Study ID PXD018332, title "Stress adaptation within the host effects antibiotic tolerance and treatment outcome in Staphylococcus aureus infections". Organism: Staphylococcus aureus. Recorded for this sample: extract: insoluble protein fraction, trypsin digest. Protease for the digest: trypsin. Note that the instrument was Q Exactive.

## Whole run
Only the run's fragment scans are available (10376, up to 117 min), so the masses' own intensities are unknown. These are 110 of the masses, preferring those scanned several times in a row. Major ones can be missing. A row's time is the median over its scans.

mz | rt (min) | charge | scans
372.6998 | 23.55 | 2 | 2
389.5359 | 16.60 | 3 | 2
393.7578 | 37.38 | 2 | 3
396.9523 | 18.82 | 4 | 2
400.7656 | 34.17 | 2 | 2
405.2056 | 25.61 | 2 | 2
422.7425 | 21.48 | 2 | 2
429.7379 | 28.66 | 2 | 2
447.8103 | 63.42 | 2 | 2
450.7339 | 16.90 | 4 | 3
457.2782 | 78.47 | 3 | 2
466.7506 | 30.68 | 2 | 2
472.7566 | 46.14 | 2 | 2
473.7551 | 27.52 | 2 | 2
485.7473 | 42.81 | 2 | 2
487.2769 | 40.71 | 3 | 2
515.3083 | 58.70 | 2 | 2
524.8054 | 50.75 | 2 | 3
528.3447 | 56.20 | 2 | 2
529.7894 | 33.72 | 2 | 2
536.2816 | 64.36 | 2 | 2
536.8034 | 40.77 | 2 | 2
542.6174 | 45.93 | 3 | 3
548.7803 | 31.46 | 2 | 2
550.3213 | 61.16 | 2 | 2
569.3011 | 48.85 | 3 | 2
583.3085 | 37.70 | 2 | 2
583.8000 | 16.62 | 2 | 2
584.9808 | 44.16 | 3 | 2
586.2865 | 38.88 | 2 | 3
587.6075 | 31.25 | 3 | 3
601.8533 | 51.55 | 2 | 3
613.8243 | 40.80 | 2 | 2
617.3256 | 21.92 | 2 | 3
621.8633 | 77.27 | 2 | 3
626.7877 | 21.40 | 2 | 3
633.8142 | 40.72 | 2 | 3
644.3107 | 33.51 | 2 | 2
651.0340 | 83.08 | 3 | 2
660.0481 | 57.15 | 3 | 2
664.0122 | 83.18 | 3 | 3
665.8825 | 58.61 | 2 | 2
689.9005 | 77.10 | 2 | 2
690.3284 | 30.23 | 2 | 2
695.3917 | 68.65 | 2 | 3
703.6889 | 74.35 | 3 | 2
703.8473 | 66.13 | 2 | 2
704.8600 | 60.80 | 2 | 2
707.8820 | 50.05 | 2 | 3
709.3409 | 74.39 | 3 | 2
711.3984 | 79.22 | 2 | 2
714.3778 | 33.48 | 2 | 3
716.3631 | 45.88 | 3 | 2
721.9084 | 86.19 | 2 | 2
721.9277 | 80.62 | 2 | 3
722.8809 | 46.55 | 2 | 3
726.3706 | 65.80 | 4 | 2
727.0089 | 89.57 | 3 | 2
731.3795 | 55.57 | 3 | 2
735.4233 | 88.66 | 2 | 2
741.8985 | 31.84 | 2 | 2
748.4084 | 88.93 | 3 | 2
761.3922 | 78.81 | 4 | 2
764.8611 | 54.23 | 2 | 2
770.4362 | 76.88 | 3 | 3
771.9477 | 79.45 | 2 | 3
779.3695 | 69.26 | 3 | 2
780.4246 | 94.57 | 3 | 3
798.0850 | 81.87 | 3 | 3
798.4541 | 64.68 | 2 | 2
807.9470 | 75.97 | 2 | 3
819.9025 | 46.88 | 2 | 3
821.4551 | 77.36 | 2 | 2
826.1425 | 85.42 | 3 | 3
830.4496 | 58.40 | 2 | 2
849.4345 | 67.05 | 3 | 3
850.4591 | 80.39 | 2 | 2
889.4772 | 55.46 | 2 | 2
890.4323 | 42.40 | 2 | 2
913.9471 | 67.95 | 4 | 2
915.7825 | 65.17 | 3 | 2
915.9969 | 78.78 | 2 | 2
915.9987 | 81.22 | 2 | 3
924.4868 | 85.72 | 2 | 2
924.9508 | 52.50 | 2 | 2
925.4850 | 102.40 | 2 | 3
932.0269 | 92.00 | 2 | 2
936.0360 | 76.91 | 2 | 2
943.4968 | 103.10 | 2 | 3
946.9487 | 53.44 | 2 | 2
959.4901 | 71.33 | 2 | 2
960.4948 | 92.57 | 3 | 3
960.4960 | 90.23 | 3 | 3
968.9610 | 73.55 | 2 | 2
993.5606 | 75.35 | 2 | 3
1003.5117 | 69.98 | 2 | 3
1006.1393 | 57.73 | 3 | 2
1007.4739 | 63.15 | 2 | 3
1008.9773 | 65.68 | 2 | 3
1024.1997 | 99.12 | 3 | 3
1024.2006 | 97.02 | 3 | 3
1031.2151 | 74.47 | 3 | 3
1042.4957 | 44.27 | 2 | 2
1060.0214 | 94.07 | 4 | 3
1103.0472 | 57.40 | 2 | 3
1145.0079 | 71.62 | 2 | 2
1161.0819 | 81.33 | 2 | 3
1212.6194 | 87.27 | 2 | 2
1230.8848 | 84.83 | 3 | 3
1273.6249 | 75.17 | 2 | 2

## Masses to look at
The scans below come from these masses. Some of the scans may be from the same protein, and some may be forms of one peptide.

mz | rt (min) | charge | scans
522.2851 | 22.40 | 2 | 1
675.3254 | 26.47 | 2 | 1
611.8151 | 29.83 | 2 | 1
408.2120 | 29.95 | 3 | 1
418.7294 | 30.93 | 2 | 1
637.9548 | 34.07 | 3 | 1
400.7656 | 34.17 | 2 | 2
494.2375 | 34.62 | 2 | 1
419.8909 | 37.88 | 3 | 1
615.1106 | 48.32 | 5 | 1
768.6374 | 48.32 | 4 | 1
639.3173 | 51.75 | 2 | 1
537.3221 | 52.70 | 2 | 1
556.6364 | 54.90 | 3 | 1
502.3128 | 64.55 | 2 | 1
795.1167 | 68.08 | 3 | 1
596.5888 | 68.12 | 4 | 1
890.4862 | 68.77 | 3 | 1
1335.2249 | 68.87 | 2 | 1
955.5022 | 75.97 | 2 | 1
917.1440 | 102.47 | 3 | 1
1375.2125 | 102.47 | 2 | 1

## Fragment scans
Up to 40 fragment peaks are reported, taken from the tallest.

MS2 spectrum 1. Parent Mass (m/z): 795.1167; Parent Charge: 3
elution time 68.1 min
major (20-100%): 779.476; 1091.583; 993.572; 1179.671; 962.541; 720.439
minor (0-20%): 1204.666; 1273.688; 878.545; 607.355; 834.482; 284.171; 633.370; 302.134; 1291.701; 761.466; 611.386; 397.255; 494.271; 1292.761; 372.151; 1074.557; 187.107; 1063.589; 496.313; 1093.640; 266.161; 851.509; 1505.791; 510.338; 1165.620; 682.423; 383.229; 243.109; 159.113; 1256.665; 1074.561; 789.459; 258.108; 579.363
Ranked matches:
* AAITHLLNQEISVDVPATLLHK (99%)
Source protein: Glucosamine-6-phosphate deaminase (nagB, P65512)
Assigned peaks:
159.113 → internal SV-CO
187.107 → internal SV
243.109 → internal NQ
258.108 → internal QE
266.161 → y(2)-H2O
284.171 → y(2)
302.134 → internal SVD
372.151 → internal NQE
383.229 → internal PATL
397.255 → y(3)
494.271 → b(5)
496.313 → internal PATLL
510.338 → y(4)
579.363 → a(6)
607.355 → b(6)
611.386 → y(5)
633.370 → internal PATLLH
682.423 → y(6)
720.439 → b(7)
761.466 → y(7)-H2O
779.476 → y(7)
834.482 → b(8)
878.545 → y(8)
962.541 → b(9)
993.572 → y(9)
1063.589 → a(10)
1074.557 → b(10)-NH3
1091.583 → b(10)
1179.671 → y(11)
1204.666 → b(11)
1273.688 → b(12)-H2O
1291.701 → b(12)
1292.761 → y(12)
1505.791 → b(14)

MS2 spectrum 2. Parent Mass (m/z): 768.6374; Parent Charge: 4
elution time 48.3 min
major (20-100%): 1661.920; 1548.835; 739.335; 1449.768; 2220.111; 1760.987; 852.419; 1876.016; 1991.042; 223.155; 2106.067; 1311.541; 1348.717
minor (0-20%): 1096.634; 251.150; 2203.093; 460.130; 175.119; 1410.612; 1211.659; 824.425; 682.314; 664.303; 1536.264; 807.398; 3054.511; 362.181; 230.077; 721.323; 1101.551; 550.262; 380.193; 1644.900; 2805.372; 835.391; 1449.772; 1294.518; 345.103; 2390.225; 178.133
Ranked matches:
* HIESTNGINDDDVIVTHDAVRPFLTHR (99%)
Source protein: Ribitol-5-phosphate cytidylyltransferase 1 (tarI1, Q99WW8)
Assigned peaks:
175.119 → y(1)
223.155 → a(2)
230.077 → internal ND
251.150 → b(2)
345.103 → internal NDD
362.181 → b(3)-H2O
380.193 → b(3)
460.130 → internal NDDD
550.262 → b(5)-H2O
664.303 → b(6)-H2O
682.314 → b(6)
721.323 → b(7)-H2O
739.335 → b(7)
824.425 → a(8)
835.391 → b(8)-NH3
852.419 → b(8)
1096.634 → y(9)
1101.551 → y(19)-H2O^2+
1211.659 → y(10)
1294.518 → b(12)-NH3
1311.541 → b(12)
1348.717 → y(11)
1410.612 → b(13)
1449.772 → y(12)
1536.264 → parent^2+
1548.835 → y(13)
1644.900 → y(14)-NH3
1661.920 → y(14)
1760.987 → y(15)
1876.016 → y(16)
1991.042 → y(17)
2106.067 → y(18)
2203.093 → y(19)-NH3
2220.111 → y(19)
2390.225 → y(21)

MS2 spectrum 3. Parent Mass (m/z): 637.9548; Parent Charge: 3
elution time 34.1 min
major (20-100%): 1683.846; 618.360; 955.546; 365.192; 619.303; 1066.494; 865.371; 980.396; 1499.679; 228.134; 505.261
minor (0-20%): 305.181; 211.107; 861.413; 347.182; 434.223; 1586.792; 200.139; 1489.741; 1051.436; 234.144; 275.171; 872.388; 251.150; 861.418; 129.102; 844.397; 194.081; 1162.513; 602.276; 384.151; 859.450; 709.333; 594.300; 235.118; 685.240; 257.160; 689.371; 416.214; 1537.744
Ranked matches:
* NIHIPNGDADDMNAEASK (99%)
Source protein: Glucosamine-6-phosphate deaminase (nagB, P65512)
Assigned peaks:
129.102 → y(1)-H2O
200.139 → a(2)
211.107 → b(2)-NH3
228.134 → b(2)
234.144 → y(2)
251.150 → internal IH
305.181 → y(3)
347.182 → b(3)-H2O
365.192 → b(3)
384.151 → internal PNGD
416.214 → y(4)-H2O
434.223 → y(4)
505.261 → y(5)
602.276 → y(6)-NH3
619.303 → y(6)
689.371 → b(6)
844.397 → b(8)-NH3
861.418 → b(8)
865.371 → y(8)
980.396 → y(9)
1051.436 → y(10)
1162.513 → b(11)
Another precursor seems to contribute: VQPPHYVDKNDPFVQK, 3+, precursor 637.66. Ions: y(2) 275.171, y(5) 618.360, y(12) 1489.741, b(13) 1537.744, y(13) 1586.792, y(14) 1683.846

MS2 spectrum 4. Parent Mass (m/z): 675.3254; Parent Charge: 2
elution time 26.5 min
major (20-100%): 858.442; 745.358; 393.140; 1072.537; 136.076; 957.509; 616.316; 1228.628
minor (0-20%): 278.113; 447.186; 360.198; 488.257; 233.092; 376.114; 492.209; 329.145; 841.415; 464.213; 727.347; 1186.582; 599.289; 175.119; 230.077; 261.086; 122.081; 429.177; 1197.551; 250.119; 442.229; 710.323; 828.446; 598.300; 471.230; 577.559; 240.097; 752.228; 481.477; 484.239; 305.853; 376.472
Ranked matches:
* YNDVLEQQGQR (99%)
Source protein: Glucosamine-6-phosphate deaminase (nagB, P65512)
Assigned peaks:
136.076 → immonium Y
175.119 → y(1)
230.077 → internal ND
250.119 → a(2)
261.086 → b(2)-NH3
278.113 → b(2)
329.145 → internal NDV
360.198 → y(3)
376.114 → b(3)-NH3
393.140 → b(3)
442.229 → internal NDVL
464.213 → a(4)
471.230 → y(4)-NH3
488.257 → y(4)
492.209 → b(4)
599.289 → y(5)-NH3
616.316 → y(5)
727.347 → y(6)-H2O
745.358 → y(6)
841.415 → y(7)-NH3
858.442 → y(7)
957.509 → y(8)
1072.537 → y(9)
1186.582 → y(10)

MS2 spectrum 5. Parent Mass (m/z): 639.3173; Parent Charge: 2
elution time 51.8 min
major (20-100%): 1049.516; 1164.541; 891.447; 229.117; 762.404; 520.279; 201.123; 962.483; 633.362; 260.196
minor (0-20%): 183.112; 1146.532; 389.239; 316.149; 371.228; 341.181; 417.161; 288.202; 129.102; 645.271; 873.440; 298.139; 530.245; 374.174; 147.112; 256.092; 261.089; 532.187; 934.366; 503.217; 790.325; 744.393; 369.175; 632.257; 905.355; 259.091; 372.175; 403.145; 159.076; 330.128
Ranked matches:
* IDSAEEIMELK (99%)
Source protein: NH(3)-dependent NAD(+) synthetase (nadE, P65506)
Assigned peaks:
129.102 → y(1)-H2O
147.112 → y(1)
159.076 → internal SA
201.123 → a(2)
229.117 → b(2)
259.091 → internal EE
260.196 → y(2)
261.089 → internal ME
298.139 → b(3)-H2O
316.149 → b(3)
330.128 → internal AEE
369.175 → b(4)-H2O
371.228 → y(3)-H2O
372.175 → internal EEI
374.174 → internal EIM
389.239 → y(3)
403.145 → internal DSAE
417.161 → internal SAEE
503.217 → internal EEIM
520.279 → y(4)
633.362 → y(5)
645.271 → b(6)
744.393 → y(6)-H2O
762.404 → y(6)
873.440 → y(7)-H2O
891.447 → y(7)
962.483 → y(8)
1049.516 → y(9)
1146.532 → y(10)-H2O
1164.541 → y(10)

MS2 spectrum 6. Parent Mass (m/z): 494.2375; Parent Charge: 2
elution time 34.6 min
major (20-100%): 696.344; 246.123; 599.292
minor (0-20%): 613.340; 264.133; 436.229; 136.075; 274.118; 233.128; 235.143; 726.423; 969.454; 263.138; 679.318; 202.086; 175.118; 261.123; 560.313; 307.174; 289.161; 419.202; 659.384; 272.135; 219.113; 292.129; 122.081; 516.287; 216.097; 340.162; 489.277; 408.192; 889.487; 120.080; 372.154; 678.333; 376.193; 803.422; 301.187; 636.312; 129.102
Ranked matches:
* QYPYFNR (99%)
Source protein: Glucosamine-6-phosphate deaminase (nagB, P65512)
Assigned peaks:
120.080 → immonium F
136.075 → immonium Y
175.118 → y(1)
233.128 → internal YP-CO
261.123 → internal YP
264.133 → a(2)
272.135 → y(2)-NH3
274.118 → b(2)-H2O
289.161 → y(2)
292.129 → b(2)
340.162 → y(5)-NH3^2+
372.154 → b(3)-NH3
408.192 → internal PYF
419.202 → y(3)-NH3
436.229 → y(3)
599.292 → y(4)
679.318 → y(5)-NH3
696.344 → y(5)

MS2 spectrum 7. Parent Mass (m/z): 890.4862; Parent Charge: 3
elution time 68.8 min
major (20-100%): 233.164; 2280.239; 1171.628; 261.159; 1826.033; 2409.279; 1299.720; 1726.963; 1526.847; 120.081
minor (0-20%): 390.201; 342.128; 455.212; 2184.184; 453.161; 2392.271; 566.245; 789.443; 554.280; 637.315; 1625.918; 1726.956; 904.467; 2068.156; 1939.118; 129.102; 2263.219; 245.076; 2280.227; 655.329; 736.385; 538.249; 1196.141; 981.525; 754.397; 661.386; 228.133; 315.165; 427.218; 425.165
Ranked matches:
* FIEPDEIVTVNIKPAVDQSVQSLK (99%)
Source protein: NH(3)-dependent NAD(+) synthetase (nadE, P65506)
Assigned peaks:
120.081 → immonium F
129.102 → y(1)-H2O
228.133 → internal NI
233.164 → a(2)
245.076 → internal DE
261.159 → b(2)
315.165 → internal TVN
342.128 → internal EPD
390.201 → b(3)
455.212 → internal IEPD
554.280 → internal PDEIV
655.329 → internal PDEIVT
661.386 → y(6)
789.443 → y(7)
904.467 → y(8)
1171.628 → y(11)
1196.141 → y(22)-H2O^2+
1299.720 → y(12)
1526.847 → y(14)
1625.918 → y(15)
1726.963 → y(16)
1826.033 → y(17)
1939.118 → y(18)
2068.156 → y(19)
2263.219 → y(21)-NH3
2280.239 → y(21)
2409.279 → y(22)

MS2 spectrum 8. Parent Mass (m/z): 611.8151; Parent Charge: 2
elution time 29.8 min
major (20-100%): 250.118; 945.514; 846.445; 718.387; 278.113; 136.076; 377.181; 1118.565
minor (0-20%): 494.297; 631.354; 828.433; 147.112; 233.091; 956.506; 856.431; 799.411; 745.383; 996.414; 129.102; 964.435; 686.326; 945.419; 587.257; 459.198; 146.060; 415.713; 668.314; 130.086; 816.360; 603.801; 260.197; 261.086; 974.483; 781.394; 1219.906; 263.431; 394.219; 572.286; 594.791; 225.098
Ranked matches:
* NYVQSHSFIK (99%)
Source protein: NH(3)-dependent NAD(+) synthetase (nadE, P65506)
Assigned peaks:
129.102 → y(1)-H2O
130.086 → y(1)-NH3
136.076 → immonium Y
147.112 → y(1)
225.098 → internal SH
250.118 → a(2)
260.197 → y(2)
261.086 → b(2)-NH3
278.113 → b(2)
377.181 → b(3)
459.198 → internal SHSF
494.297 → y(4)
631.354 → y(5)
718.387 → y(6)
816.360 → b(7)
828.433 → y(7)-H2O
846.445 → y(7)
945.419 → b(8)-H2O
945.514 → y(8)

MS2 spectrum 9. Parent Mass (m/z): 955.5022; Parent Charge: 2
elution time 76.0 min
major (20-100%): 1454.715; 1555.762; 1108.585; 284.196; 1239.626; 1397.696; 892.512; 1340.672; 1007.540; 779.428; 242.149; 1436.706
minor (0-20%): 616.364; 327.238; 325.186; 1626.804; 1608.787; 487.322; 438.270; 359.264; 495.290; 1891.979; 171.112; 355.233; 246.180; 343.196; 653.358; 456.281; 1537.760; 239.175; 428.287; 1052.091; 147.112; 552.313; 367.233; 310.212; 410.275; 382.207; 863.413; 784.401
Ranked matches:
* LGLATGGTMTDLYEQLVK (99%)
Source protein: Glucosamine-6-phosphate deaminase (nagB, P65512)
Assigned peaks:
147.112 → y(1)
171.112 → b(2)
242.149 → internal QL
246.180 → y(2)
284.196 → b(3)
327.238 → a(4)
343.196 → internal GLAT
355.233 → b(4)
359.264 → y(3)
428.287 → a(5)
438.270 → b(5)-H2O
456.281 → b(5)
487.322 → y(4)
495.290 → b(6)-H2O
552.313 → b(7)-H2O
616.364 → y(5)
653.358 → b(8)-H2O
779.428 → y(6)
784.401 → b(9)-H2O
892.512 → y(7)
1007.540 → y(8)
1108.585 → y(9)
1239.626 → y(10)
1340.672 → y(11)
1397.696 → y(12)
1436.706 → y(13)-H2O
1454.715 → y(13)
1537.760 → y(14)-H2O
1555.762 → y(14)
1608.787 → y(15)-H2O
1626.804 → y(15)

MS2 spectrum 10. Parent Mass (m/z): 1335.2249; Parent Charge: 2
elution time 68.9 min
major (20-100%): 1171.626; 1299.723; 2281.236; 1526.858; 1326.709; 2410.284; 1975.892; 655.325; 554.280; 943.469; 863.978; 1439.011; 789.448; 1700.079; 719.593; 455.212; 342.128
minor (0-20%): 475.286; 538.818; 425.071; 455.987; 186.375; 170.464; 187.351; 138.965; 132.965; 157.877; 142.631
The same neutral mass as scan 7, at another charge and at about the same time. Recurring here: scan 7's y(7), y(11), y(12) and y(14).
Ranked matches:
* FIEPDEIVTVNIKPAVDQSVQSLK (90%)
Source protein: NH(3)-dependent NAD(+) synthetase (nadE, P65506)
Assigned peaks:
342.128 → internal EPD
455.212 → internal IEPD
475.286 → y(4)
554.280 → internal PDEIV
655.325 → internal PDEIVT
789.448 → y(7)
863.978 → y(16)^2+
943.469 → b(8)
1171.626 → y(11)
1299.723 → y(12)
1326.709 → parent-NH3^2+
1526.858 → y(14)
2410.284 → b(22)

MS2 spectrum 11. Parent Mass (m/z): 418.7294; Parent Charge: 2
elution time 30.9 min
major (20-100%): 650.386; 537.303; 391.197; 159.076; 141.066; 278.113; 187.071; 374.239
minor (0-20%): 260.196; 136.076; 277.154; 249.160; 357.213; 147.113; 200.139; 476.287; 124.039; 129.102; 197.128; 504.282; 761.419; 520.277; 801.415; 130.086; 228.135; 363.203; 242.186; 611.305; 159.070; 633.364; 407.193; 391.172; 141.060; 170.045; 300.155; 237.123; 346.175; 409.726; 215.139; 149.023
Ranked matches:
* GELYNIK (99%)
Source protein: Ribitol-5-phosphate cytidylyltransferase 1 (tarI1, Q99WW8) (or a close relative)
Assigned peaks:
129.102 → y(1)-H2O
130.086 → y(1)-NH3
136.076 → immonium Y
147.113 → y(1)
159.076 → a(2)
187.071 → b(2)
200.139 → internal NI-CO
228.135 → internal NI
242.186 → y(2)-H2O
249.160 → internal LY-CO
260.196 → y(2)
277.154 → internal LY
278.113 → internal YN
300.155 → b(3)
357.213 → y(3)-NH3
374.239 → y(3)
391.197 → internal LYN
409.726 → parent-H2O^2+
504.282 → internal LYNI
520.277 → y(4)-NH3
537.303 → y(4)
633.364 → y(5)-NH3
650.386 → y(5)
761.419 → y(6)-H2O

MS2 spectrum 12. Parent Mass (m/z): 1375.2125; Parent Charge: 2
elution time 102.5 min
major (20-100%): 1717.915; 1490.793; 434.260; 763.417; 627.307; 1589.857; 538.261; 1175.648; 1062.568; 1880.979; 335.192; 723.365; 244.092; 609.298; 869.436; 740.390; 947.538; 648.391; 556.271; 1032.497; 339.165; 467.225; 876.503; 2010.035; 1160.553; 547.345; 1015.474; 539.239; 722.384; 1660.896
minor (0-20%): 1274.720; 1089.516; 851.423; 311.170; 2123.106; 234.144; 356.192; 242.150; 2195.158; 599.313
Ranked matches:
* ENIQAALEYGAVDTVIDAIDTIVTSK (99%)
Source protein: Ribitol-5-phosphate cytidylyltransferase 1 (tarI1, Q99WW8)
Assigned peaks:
234.144 → y(2)
242.150 → internal IQ
244.092 → b(2)
335.192 → y(3)
339.165 → b(3)-H2O
356.192 → internal NIQ
434.260 → y(4)
467.225 → b(4)-H2O
538.261 → b(5)-H2O
539.239 → b(5)-NH3
547.345 → y(5)
556.271 → b(5)
599.313 → a(6)
609.298 → b(6)-H2O
627.307 → b(6)
648.391 → y(6)
722.384 → b(7)-H2O
723.365 → b(7)-NH3
740.390 → b(7)
763.417 → y(7)
851.423 → b(8)-H2O
869.436 → b(8)
876.503 → y(8)
947.538 → y(9)
1015.474 → b(9)-NH3
1032.497 → b(9)
1062.568 → y(10)
1089.516 → b(10)
1160.553 → b(11)
1175.648 → y(11)
1274.720 → y(12)
1490.793 → y(14)
1589.857 → y(15)
1660.896 → y(16)
1717.915 → y(17)
1880.979 → y(18)
2010.035 → y(19)
2123.106 → y(20)

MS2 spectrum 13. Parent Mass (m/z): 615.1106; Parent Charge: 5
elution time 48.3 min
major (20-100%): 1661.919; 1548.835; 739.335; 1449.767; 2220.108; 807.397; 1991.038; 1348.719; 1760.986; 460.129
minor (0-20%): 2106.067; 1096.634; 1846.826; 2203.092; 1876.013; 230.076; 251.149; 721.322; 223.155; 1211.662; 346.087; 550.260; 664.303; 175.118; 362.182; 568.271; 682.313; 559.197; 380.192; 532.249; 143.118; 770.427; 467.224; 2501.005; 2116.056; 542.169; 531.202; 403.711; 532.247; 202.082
The same neutral mass as scan 2, in a different charge state and at about the same time. The peaks in common include scan 2's y(12), y(13), y(14), y(15), y(16), y(17), y(18) and y(19).
Ranked matches:
* HIESTNGINDDDVIVTHDAVRPFLTHR (99%)
Source protein: Ribitol-5-phosphate cytidylyltransferase 1 (tarI1, Q99WW8)
Assigned peaks:
175.118 → y(1)
202.082 → internal ND-CO
223.155 → a(2)
230.076 → internal ND
251.149 → b(2)
346.087 → internal DDD
362.182 → b(3)-H2O
380.192 → b(3)
460.129 → internal NDDD
467.224 → b(4)
532.247 → b(10)-H2O^2+
550.260 → b(5)-H2O
568.271 → b(5)
664.303 → b(6)-H2O
682.313 → b(6)
721.322 → b(7)-H2O
739.335 → b(7)
770.427 → y(6)
1096.634 → y(9)
1211.662 → y(10)
1348.719 → y(11)
1449.767 → y(12)
1548.835 → y(13)
1661.919 → y(14)
1760.986 → y(15)
1876.013 → y(16)
1991.038 → y(17)
2106.067 → y(18)
2203.092 → y(19)-NH3
2220.108 → y(19)

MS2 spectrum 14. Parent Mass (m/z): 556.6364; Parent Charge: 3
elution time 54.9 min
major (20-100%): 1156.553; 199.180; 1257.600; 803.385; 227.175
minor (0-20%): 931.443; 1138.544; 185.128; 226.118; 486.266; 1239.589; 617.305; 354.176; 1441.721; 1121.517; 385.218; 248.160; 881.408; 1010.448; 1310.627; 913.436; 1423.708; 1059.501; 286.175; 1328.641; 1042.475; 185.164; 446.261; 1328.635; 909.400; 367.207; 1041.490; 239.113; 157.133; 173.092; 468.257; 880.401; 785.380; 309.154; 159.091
Ranked matches:
* IIIATPQQWMTHTK (99%)
Source protein: Ribitol-5-phosphate cytidylyltransferase 1 (tarI1, Q99WW8)
Assigned peaks:
157.133 → internal IA-CO
159.091 → immonium W
173.092 → internal AT
185.128 → internal IA
199.180 → a(2)
226.118 → internal PQ
227.175 → b(2)
239.113 → internal TH
248.160 → y(2)
286.175 → internal IAT
309.154 → y(5)^2+
354.176 → internal PQQ
367.207 → y(3)-H2O
385.218 → y(3)
468.257 → y(4)-H2O
486.266 → y(4)
617.305 → y(5)
785.380 → y(6)-H2O
803.385 → y(6)
913.436 → y(7)-H2O
931.443 → y(7)
1041.490 → y(8)-H2O
1042.475 → y(8)-NH3
1059.501 → y(8)
1138.544 → y(9)-H2O
1156.553 → y(9)
1239.589 → y(10)-H2O
1257.600 → y(10)
1310.627 → y(11)-H2O
1328.641 → y(11)
1423.708 → y(12)-H2O
1441.721 → y(12)

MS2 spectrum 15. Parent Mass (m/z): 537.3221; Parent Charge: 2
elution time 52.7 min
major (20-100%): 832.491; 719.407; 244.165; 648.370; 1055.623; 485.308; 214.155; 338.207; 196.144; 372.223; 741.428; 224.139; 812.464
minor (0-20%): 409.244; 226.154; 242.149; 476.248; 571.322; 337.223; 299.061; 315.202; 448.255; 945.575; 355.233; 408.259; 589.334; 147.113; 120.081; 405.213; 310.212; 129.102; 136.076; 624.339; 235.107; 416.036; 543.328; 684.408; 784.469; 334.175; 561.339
Ranked matches:
* QLLAYLGAPK (99%)
Source protein: NH(3)-dependent NAD(+) synthetase (nadE, P65506)
Assigned peaks:
129.102 → y(1)-H2O
136.076 → immonium Y
147.113 → y(1)
214.155 → a(2)
224.139 → b(2)-H2O
226.154 → y(2)-H2O
235.107 → internal AY
242.149 → b(2)
244.165 → y(2)
315.202 → y(3)
334.175 → internal YLG
337.223 → b(3)-H2O
338.207 → b(3)-NH3
355.233 → b(3)
372.223 → y(4)
405.213 → internal AYLG
408.259 → b(4)-H2O
409.244 → b(4)-NH3
485.308 → y(5)
561.339 → a(5)
571.322 → b(5)-H2O
589.334 → b(5)
648.370 → y(6)
684.408 → b(6)-H2O
719.407 → y(7)
741.428 → b(7)-H2O
812.464 → b(8)-H2O
832.491 → y(8)
945.575 → y(9)

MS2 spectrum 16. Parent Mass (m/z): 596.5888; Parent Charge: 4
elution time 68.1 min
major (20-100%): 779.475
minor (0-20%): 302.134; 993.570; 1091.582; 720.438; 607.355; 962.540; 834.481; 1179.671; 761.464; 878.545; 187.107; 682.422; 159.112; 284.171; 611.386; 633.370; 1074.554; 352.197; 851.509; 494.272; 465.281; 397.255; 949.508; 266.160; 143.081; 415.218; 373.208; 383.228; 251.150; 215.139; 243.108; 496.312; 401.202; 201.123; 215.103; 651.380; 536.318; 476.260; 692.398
The same neutral mass as scan 1, in a different charge state and at about the same time. The peaks in common include scan 1's y(2), y(3), y(5), y(6), y(7), y(8), y(9) and y(11).
Ranked matches:
* AAITHLLNQEISVDVPATLLHK (99%)
Source protein: Glucosamine-6-phosphate deaminase (nagB, P65512)
Assigned peaks:
143.081 → b(2)
159.112 → internal SV-CO
187.107 → internal SV
201.123 → internal IS
215.103 → internal VD
215.139 → internal IT
243.108 → internal NQ
251.150 → internal HL
266.160 → y(2)-H2O
284.171 → y(2)
302.134 → internal SVD
352.197 → internal ITH
383.228 → internal PATL
397.255 → y(3)
401.202 → internal SVDV
415.218 → internal ISVD
465.281 → internal ITHL
476.260 → b(5)-H2O
494.272 → b(5)
496.312 → internal PATLL
607.355 → b(6)
611.386 → y(5)
633.370 → internal PATLLH
682.422 → y(6)
720.438 → b(7)
761.464 → y(7)-H2O
779.475 → y(7)
834.481 → b(8)
878.545 → y(8)
962.540 → b(9)
993.570 → y(9)
1074.554 → b(10)-NH3
1091.582 → b(10)
1179.671 → y(11)

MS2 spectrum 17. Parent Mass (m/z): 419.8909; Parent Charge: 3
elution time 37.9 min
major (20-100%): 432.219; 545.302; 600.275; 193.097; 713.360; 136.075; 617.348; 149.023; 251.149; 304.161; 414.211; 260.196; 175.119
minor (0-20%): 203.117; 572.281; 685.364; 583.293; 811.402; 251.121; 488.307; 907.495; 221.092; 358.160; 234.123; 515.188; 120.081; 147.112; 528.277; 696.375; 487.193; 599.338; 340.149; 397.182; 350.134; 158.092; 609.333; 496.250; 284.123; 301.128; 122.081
Ranked matches:
* LHYEGILQER (99%)
Source protein: S-adenosylmethionine:tRNA ribosyltransferase-isomerase (queA, P65950)
Assigned peaks:
136.075 → immonium Y
158.092 → y(1)-NH3
175.119 → y(1)
251.149 → b(2)
301.128 → internal HY
304.161 → y(2)
350.134 → internal YEG
414.211 → b(3)
432.219 → y(3)
487.193 → internal HYEG
528.277 → y(4)-NH3
545.302 → y(4)
572.281 → a(5)
600.275 → b(5)
685.364 → a(6)
713.360 → b(6)

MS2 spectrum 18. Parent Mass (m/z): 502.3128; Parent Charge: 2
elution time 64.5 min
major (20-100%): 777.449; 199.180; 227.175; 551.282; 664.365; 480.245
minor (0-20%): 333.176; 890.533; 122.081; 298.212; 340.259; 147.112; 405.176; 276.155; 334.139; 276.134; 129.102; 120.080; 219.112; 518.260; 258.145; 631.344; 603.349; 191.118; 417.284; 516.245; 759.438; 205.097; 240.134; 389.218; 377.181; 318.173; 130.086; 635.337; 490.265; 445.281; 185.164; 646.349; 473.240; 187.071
Ranked matches:
* IILLAFGEK (99%)
Source protein: Glucosamine-6-phosphate deaminase (nagB, P65512)
Assigned peaks:
120.080 → immonium F
129.102 → y(1)-H2O
130.086 → y(1)-NH3
147.112 → y(1)
187.071 → internal GE
191.118 → internal AF-CO
199.180 → a(2)
205.097 → internal FG
219.112 → internal AF
227.175 → b(2)
258.145 → y(2)-H2O
276.134 → internal AFG
276.155 → y(2)
298.212 → internal LLA
333.176 → y(3)
334.139 → internal FGE
340.259 → b(3)
389.218 → internal LAFG
405.176 → internal AFGE
445.281 → internal LLAF
480.245 → y(4)
551.282 → y(5)
646.349 → y(6)-H2O
664.365 → y(6)
759.438 → y(7)-H2O
777.449 → y(7)
890.533 → y(8)

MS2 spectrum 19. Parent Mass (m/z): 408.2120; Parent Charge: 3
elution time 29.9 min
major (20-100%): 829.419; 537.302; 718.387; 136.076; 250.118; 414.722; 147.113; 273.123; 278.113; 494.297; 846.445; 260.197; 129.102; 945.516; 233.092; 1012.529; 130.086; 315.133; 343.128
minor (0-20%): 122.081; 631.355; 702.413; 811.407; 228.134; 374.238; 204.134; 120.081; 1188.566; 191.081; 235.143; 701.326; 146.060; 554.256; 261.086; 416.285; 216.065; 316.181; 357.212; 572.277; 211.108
Same neutral mass as scan 8, at another charge and at about the same time. Recurring here: scan 8's b(2), y(1), y(2), y(4), y(5), y(6), y(7) and y(8).
Ranked matches:
* NYVQSHSFIK (99%)
Source protein: NH(3)-dependent NAD(+) synthetase (nadE, P65506)
Assigned peaks:
120.081 → immonium F
129.102 → y(1)-H2O
130.086 → y(1)-NH3
136.076 → immonium Y
147.113 → y(1)
204.134 → y(3)^2+
228.134 → internal VQ
250.118 → a(2)
260.197 → y(2)
261.086 → b(2)-NH3
278.113 → b(2)
316.181 → y(5)^2+
414.722 → y(7)-H2O^2+
494.297 → y(4)
631.355 → y(5)
718.387 → y(6)
829.419 → y(7)-NH3
846.445 → y(7)
945.516 → y(8)

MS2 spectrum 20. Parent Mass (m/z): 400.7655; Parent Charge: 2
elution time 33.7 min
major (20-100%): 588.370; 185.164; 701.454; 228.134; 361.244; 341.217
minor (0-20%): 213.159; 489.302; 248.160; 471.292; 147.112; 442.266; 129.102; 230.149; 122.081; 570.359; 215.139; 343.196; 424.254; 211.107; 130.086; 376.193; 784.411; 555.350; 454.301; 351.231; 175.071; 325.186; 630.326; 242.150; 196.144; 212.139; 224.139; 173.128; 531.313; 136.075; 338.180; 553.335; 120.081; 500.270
Ranked matches:
* VLVQITK (98%)
Source protein: Ribonuclease R (rnr, A0A8G2HZV1)
Assigned peaks:
129.102 → y(1)-H2O
130.086 → y(1)-NH3
147.112 → y(1)
185.164 → a(2)
213.159 → b(2)
215.139 → internal IT
228.134 → internal VQ
230.149 → y(2)-H2O
242.150 → internal QI
248.160 → y(2)
325.186 → internal QIT-H2O
341.217 → internal LVQ
343.196 → internal QIT
351.231 → y(6)^2+
361.244 → y(3)
442.266 → internal VQIT
454.301 → internal LVQI
471.292 → y(4)-H2O
489.302 → y(4)
570.359 → y(5)-H2O
588.370 → y(5)
701.454 → y(6)

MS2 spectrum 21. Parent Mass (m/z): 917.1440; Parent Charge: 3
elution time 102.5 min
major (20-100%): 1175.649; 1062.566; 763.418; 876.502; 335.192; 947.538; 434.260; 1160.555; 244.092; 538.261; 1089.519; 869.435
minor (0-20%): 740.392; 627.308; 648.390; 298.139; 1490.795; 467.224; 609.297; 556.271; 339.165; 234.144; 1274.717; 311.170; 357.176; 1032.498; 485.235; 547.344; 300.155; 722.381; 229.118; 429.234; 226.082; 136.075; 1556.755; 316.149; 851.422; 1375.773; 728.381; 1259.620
The same neutral mass as scan 12, at another charge and at about the same time. Recurring here: scan 12's y(6), y(7), y(8), y(9), y(10), y(11), y(12) and y(14).
Ranked matches:
* ENIQAALEYGAVDTVIDAIDTIVTSK (99%)
Source protein: Ribitol-5-phosphate cytidylyltransferase 1 (tarI1, Q99WW8)
Assigned peaks:
136.075 → immonium Y
226.082 → b(2)-H2O
229.118 → internal ID
234.144 → y(2)
244.092 → b(2)
298.139 → internal VDT-H2O
300.155 → internal IDA
316.149 → internal VDT
335.192 → y(3)
339.165 → b(3)-H2O
357.176 → b(3)
429.234 → internal DTVI
434.260 → y(4)
467.224 → b(4)-H2O
485.235 → b(4)
538.261 → b(5)-H2O
547.344 → y(5)
556.271 → b(5)
609.297 → b(6)-H2O
627.308 → b(6)
648.390 → y(6)
722.381 → b(7)-H2O
740.392 → b(7)
763.418 → y(7)
851.422 → b(8)-H2O
869.435 → b(8)
876.502 → y(8)
947.538 → y(9)
1032.498 → b(9)
1062.566 → y(10)
1089.519 → b(10)
1160.555 → b(11)
1175.649 → y(11)
1259.620 → b(12)
1274.717 → y(12)
1375.773 → y(13)
1490.795 → y(14)
1556.755 → b(15)-H2O

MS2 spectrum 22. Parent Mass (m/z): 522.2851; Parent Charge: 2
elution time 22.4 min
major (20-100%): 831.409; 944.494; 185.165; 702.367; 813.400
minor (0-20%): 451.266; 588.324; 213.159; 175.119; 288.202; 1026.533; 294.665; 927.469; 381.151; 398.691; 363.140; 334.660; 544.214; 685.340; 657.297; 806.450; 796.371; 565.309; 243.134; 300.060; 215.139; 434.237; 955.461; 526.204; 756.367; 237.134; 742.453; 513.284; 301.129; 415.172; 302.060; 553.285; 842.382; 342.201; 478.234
Ranked matches:
* VIENHYIR (99%)
Source protein: NH(3)-dependent NAD(+) synthetase (nadE, P65506)
Assigned peaks:
175.119 → y(1)
185.165 → a(2)
213.159 → b(2)
215.139 → internal IE-CO
243.134 → internal IE
288.202 → y(2)
294.665 → y(4)^2+
301.129 → internal HY
342.201 → b(3)
363.140 → internal ENH-H2O
381.151 → internal ENH
415.172 → internal NHY
434.237 → y(3)-NH3
451.266 → y(3)
513.284 → parent-H2O^2+
544.214 → internal ENHY
588.324 → y(4)
685.340 → y(5)-NH3
702.367 → y(5)
756.367 → b(6)
813.400 → y(6)-H2O
831.409 → y(6)
927.469 → y(7)-NH3
944.494 → y(7)

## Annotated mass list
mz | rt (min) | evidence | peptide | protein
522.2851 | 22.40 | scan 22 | VIENHYIR | nadE
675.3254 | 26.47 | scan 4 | YNDVLEQQGQR | nagB
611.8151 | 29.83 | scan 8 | NYVQSHSFIK | nadE
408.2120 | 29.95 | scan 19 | NYVQSHSFIK | nadE
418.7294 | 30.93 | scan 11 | GELYNIK | tarI1 (or a close relative)
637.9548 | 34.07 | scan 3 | NIHIPNGDADDMNAEASK | nagB
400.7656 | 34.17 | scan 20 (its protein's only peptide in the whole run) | VLVQITK | rnr (rests on one peptide)
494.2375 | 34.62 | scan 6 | QYPYFNR | nagB
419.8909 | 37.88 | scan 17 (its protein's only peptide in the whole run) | LHYEGILQER | queA (rests on one peptide)
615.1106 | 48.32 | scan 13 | HIESTNGINDDDVIVTHDAVRPFLTHR | tarI1
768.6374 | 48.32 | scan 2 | HIESTNGINDDDVIVTHDAVRPFLTHR | tarI1
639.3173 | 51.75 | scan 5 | IDSAEEIMELK | nadE
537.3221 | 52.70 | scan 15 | QLLAYLGAPK | nadE
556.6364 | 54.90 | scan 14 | IIIATPQQWMTHTK | tarI1
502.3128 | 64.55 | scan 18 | IILLAFGEK | nagB
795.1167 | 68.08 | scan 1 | AAITHLLNQEISVDVPATLLHK | nagB
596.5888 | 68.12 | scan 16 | AAITHLLNQEISVDVPATLLHK | nagB
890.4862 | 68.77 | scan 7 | FIEPDEIVTVNIKPAVDQSVQSLK | nadE
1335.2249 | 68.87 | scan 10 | FIEPDEIVTVNIKPAVDQSVQSLK | nadE
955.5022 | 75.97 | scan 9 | LGLATGGTMTDLYEQLVK | nagB
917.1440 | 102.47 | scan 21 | ENIQAALEYGAVDTVIDAIDTIVTSK | tarI1
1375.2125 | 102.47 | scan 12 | ENIQAALEYGAVDTVIDAIDTIVTSK | tarI1

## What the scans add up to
- Scans 1, 3, 4, 6, 9, 16 and 18: 6 peptides of Glucosamine-6-phosphate deaminase (nagB, P65512). These scans cover residues 32-49, 91-97, 99-127, 194-202 and 205-226 of its 252 residues.
- Scans 2, 11, 12, 13, 14 and 21: 4 peptides of Ribitol-5-phosphate cytidylyltransferase 1 (tarI1, Q99WW8). These scans cover residues 49-62, 94-120, 124-149 and 211-217 of its 238 residues. 1 of the peptides could also come from a close relative.
- Scans 5, 7, 8, 10, 15, 19 and 22: 5 peptides of NH(3)-dependent NAD(+) synthetase (nadE, P65506). These scans cover residues 18-28, 33-42, 99-122, 193-202 and 249-256 of its 273 residues.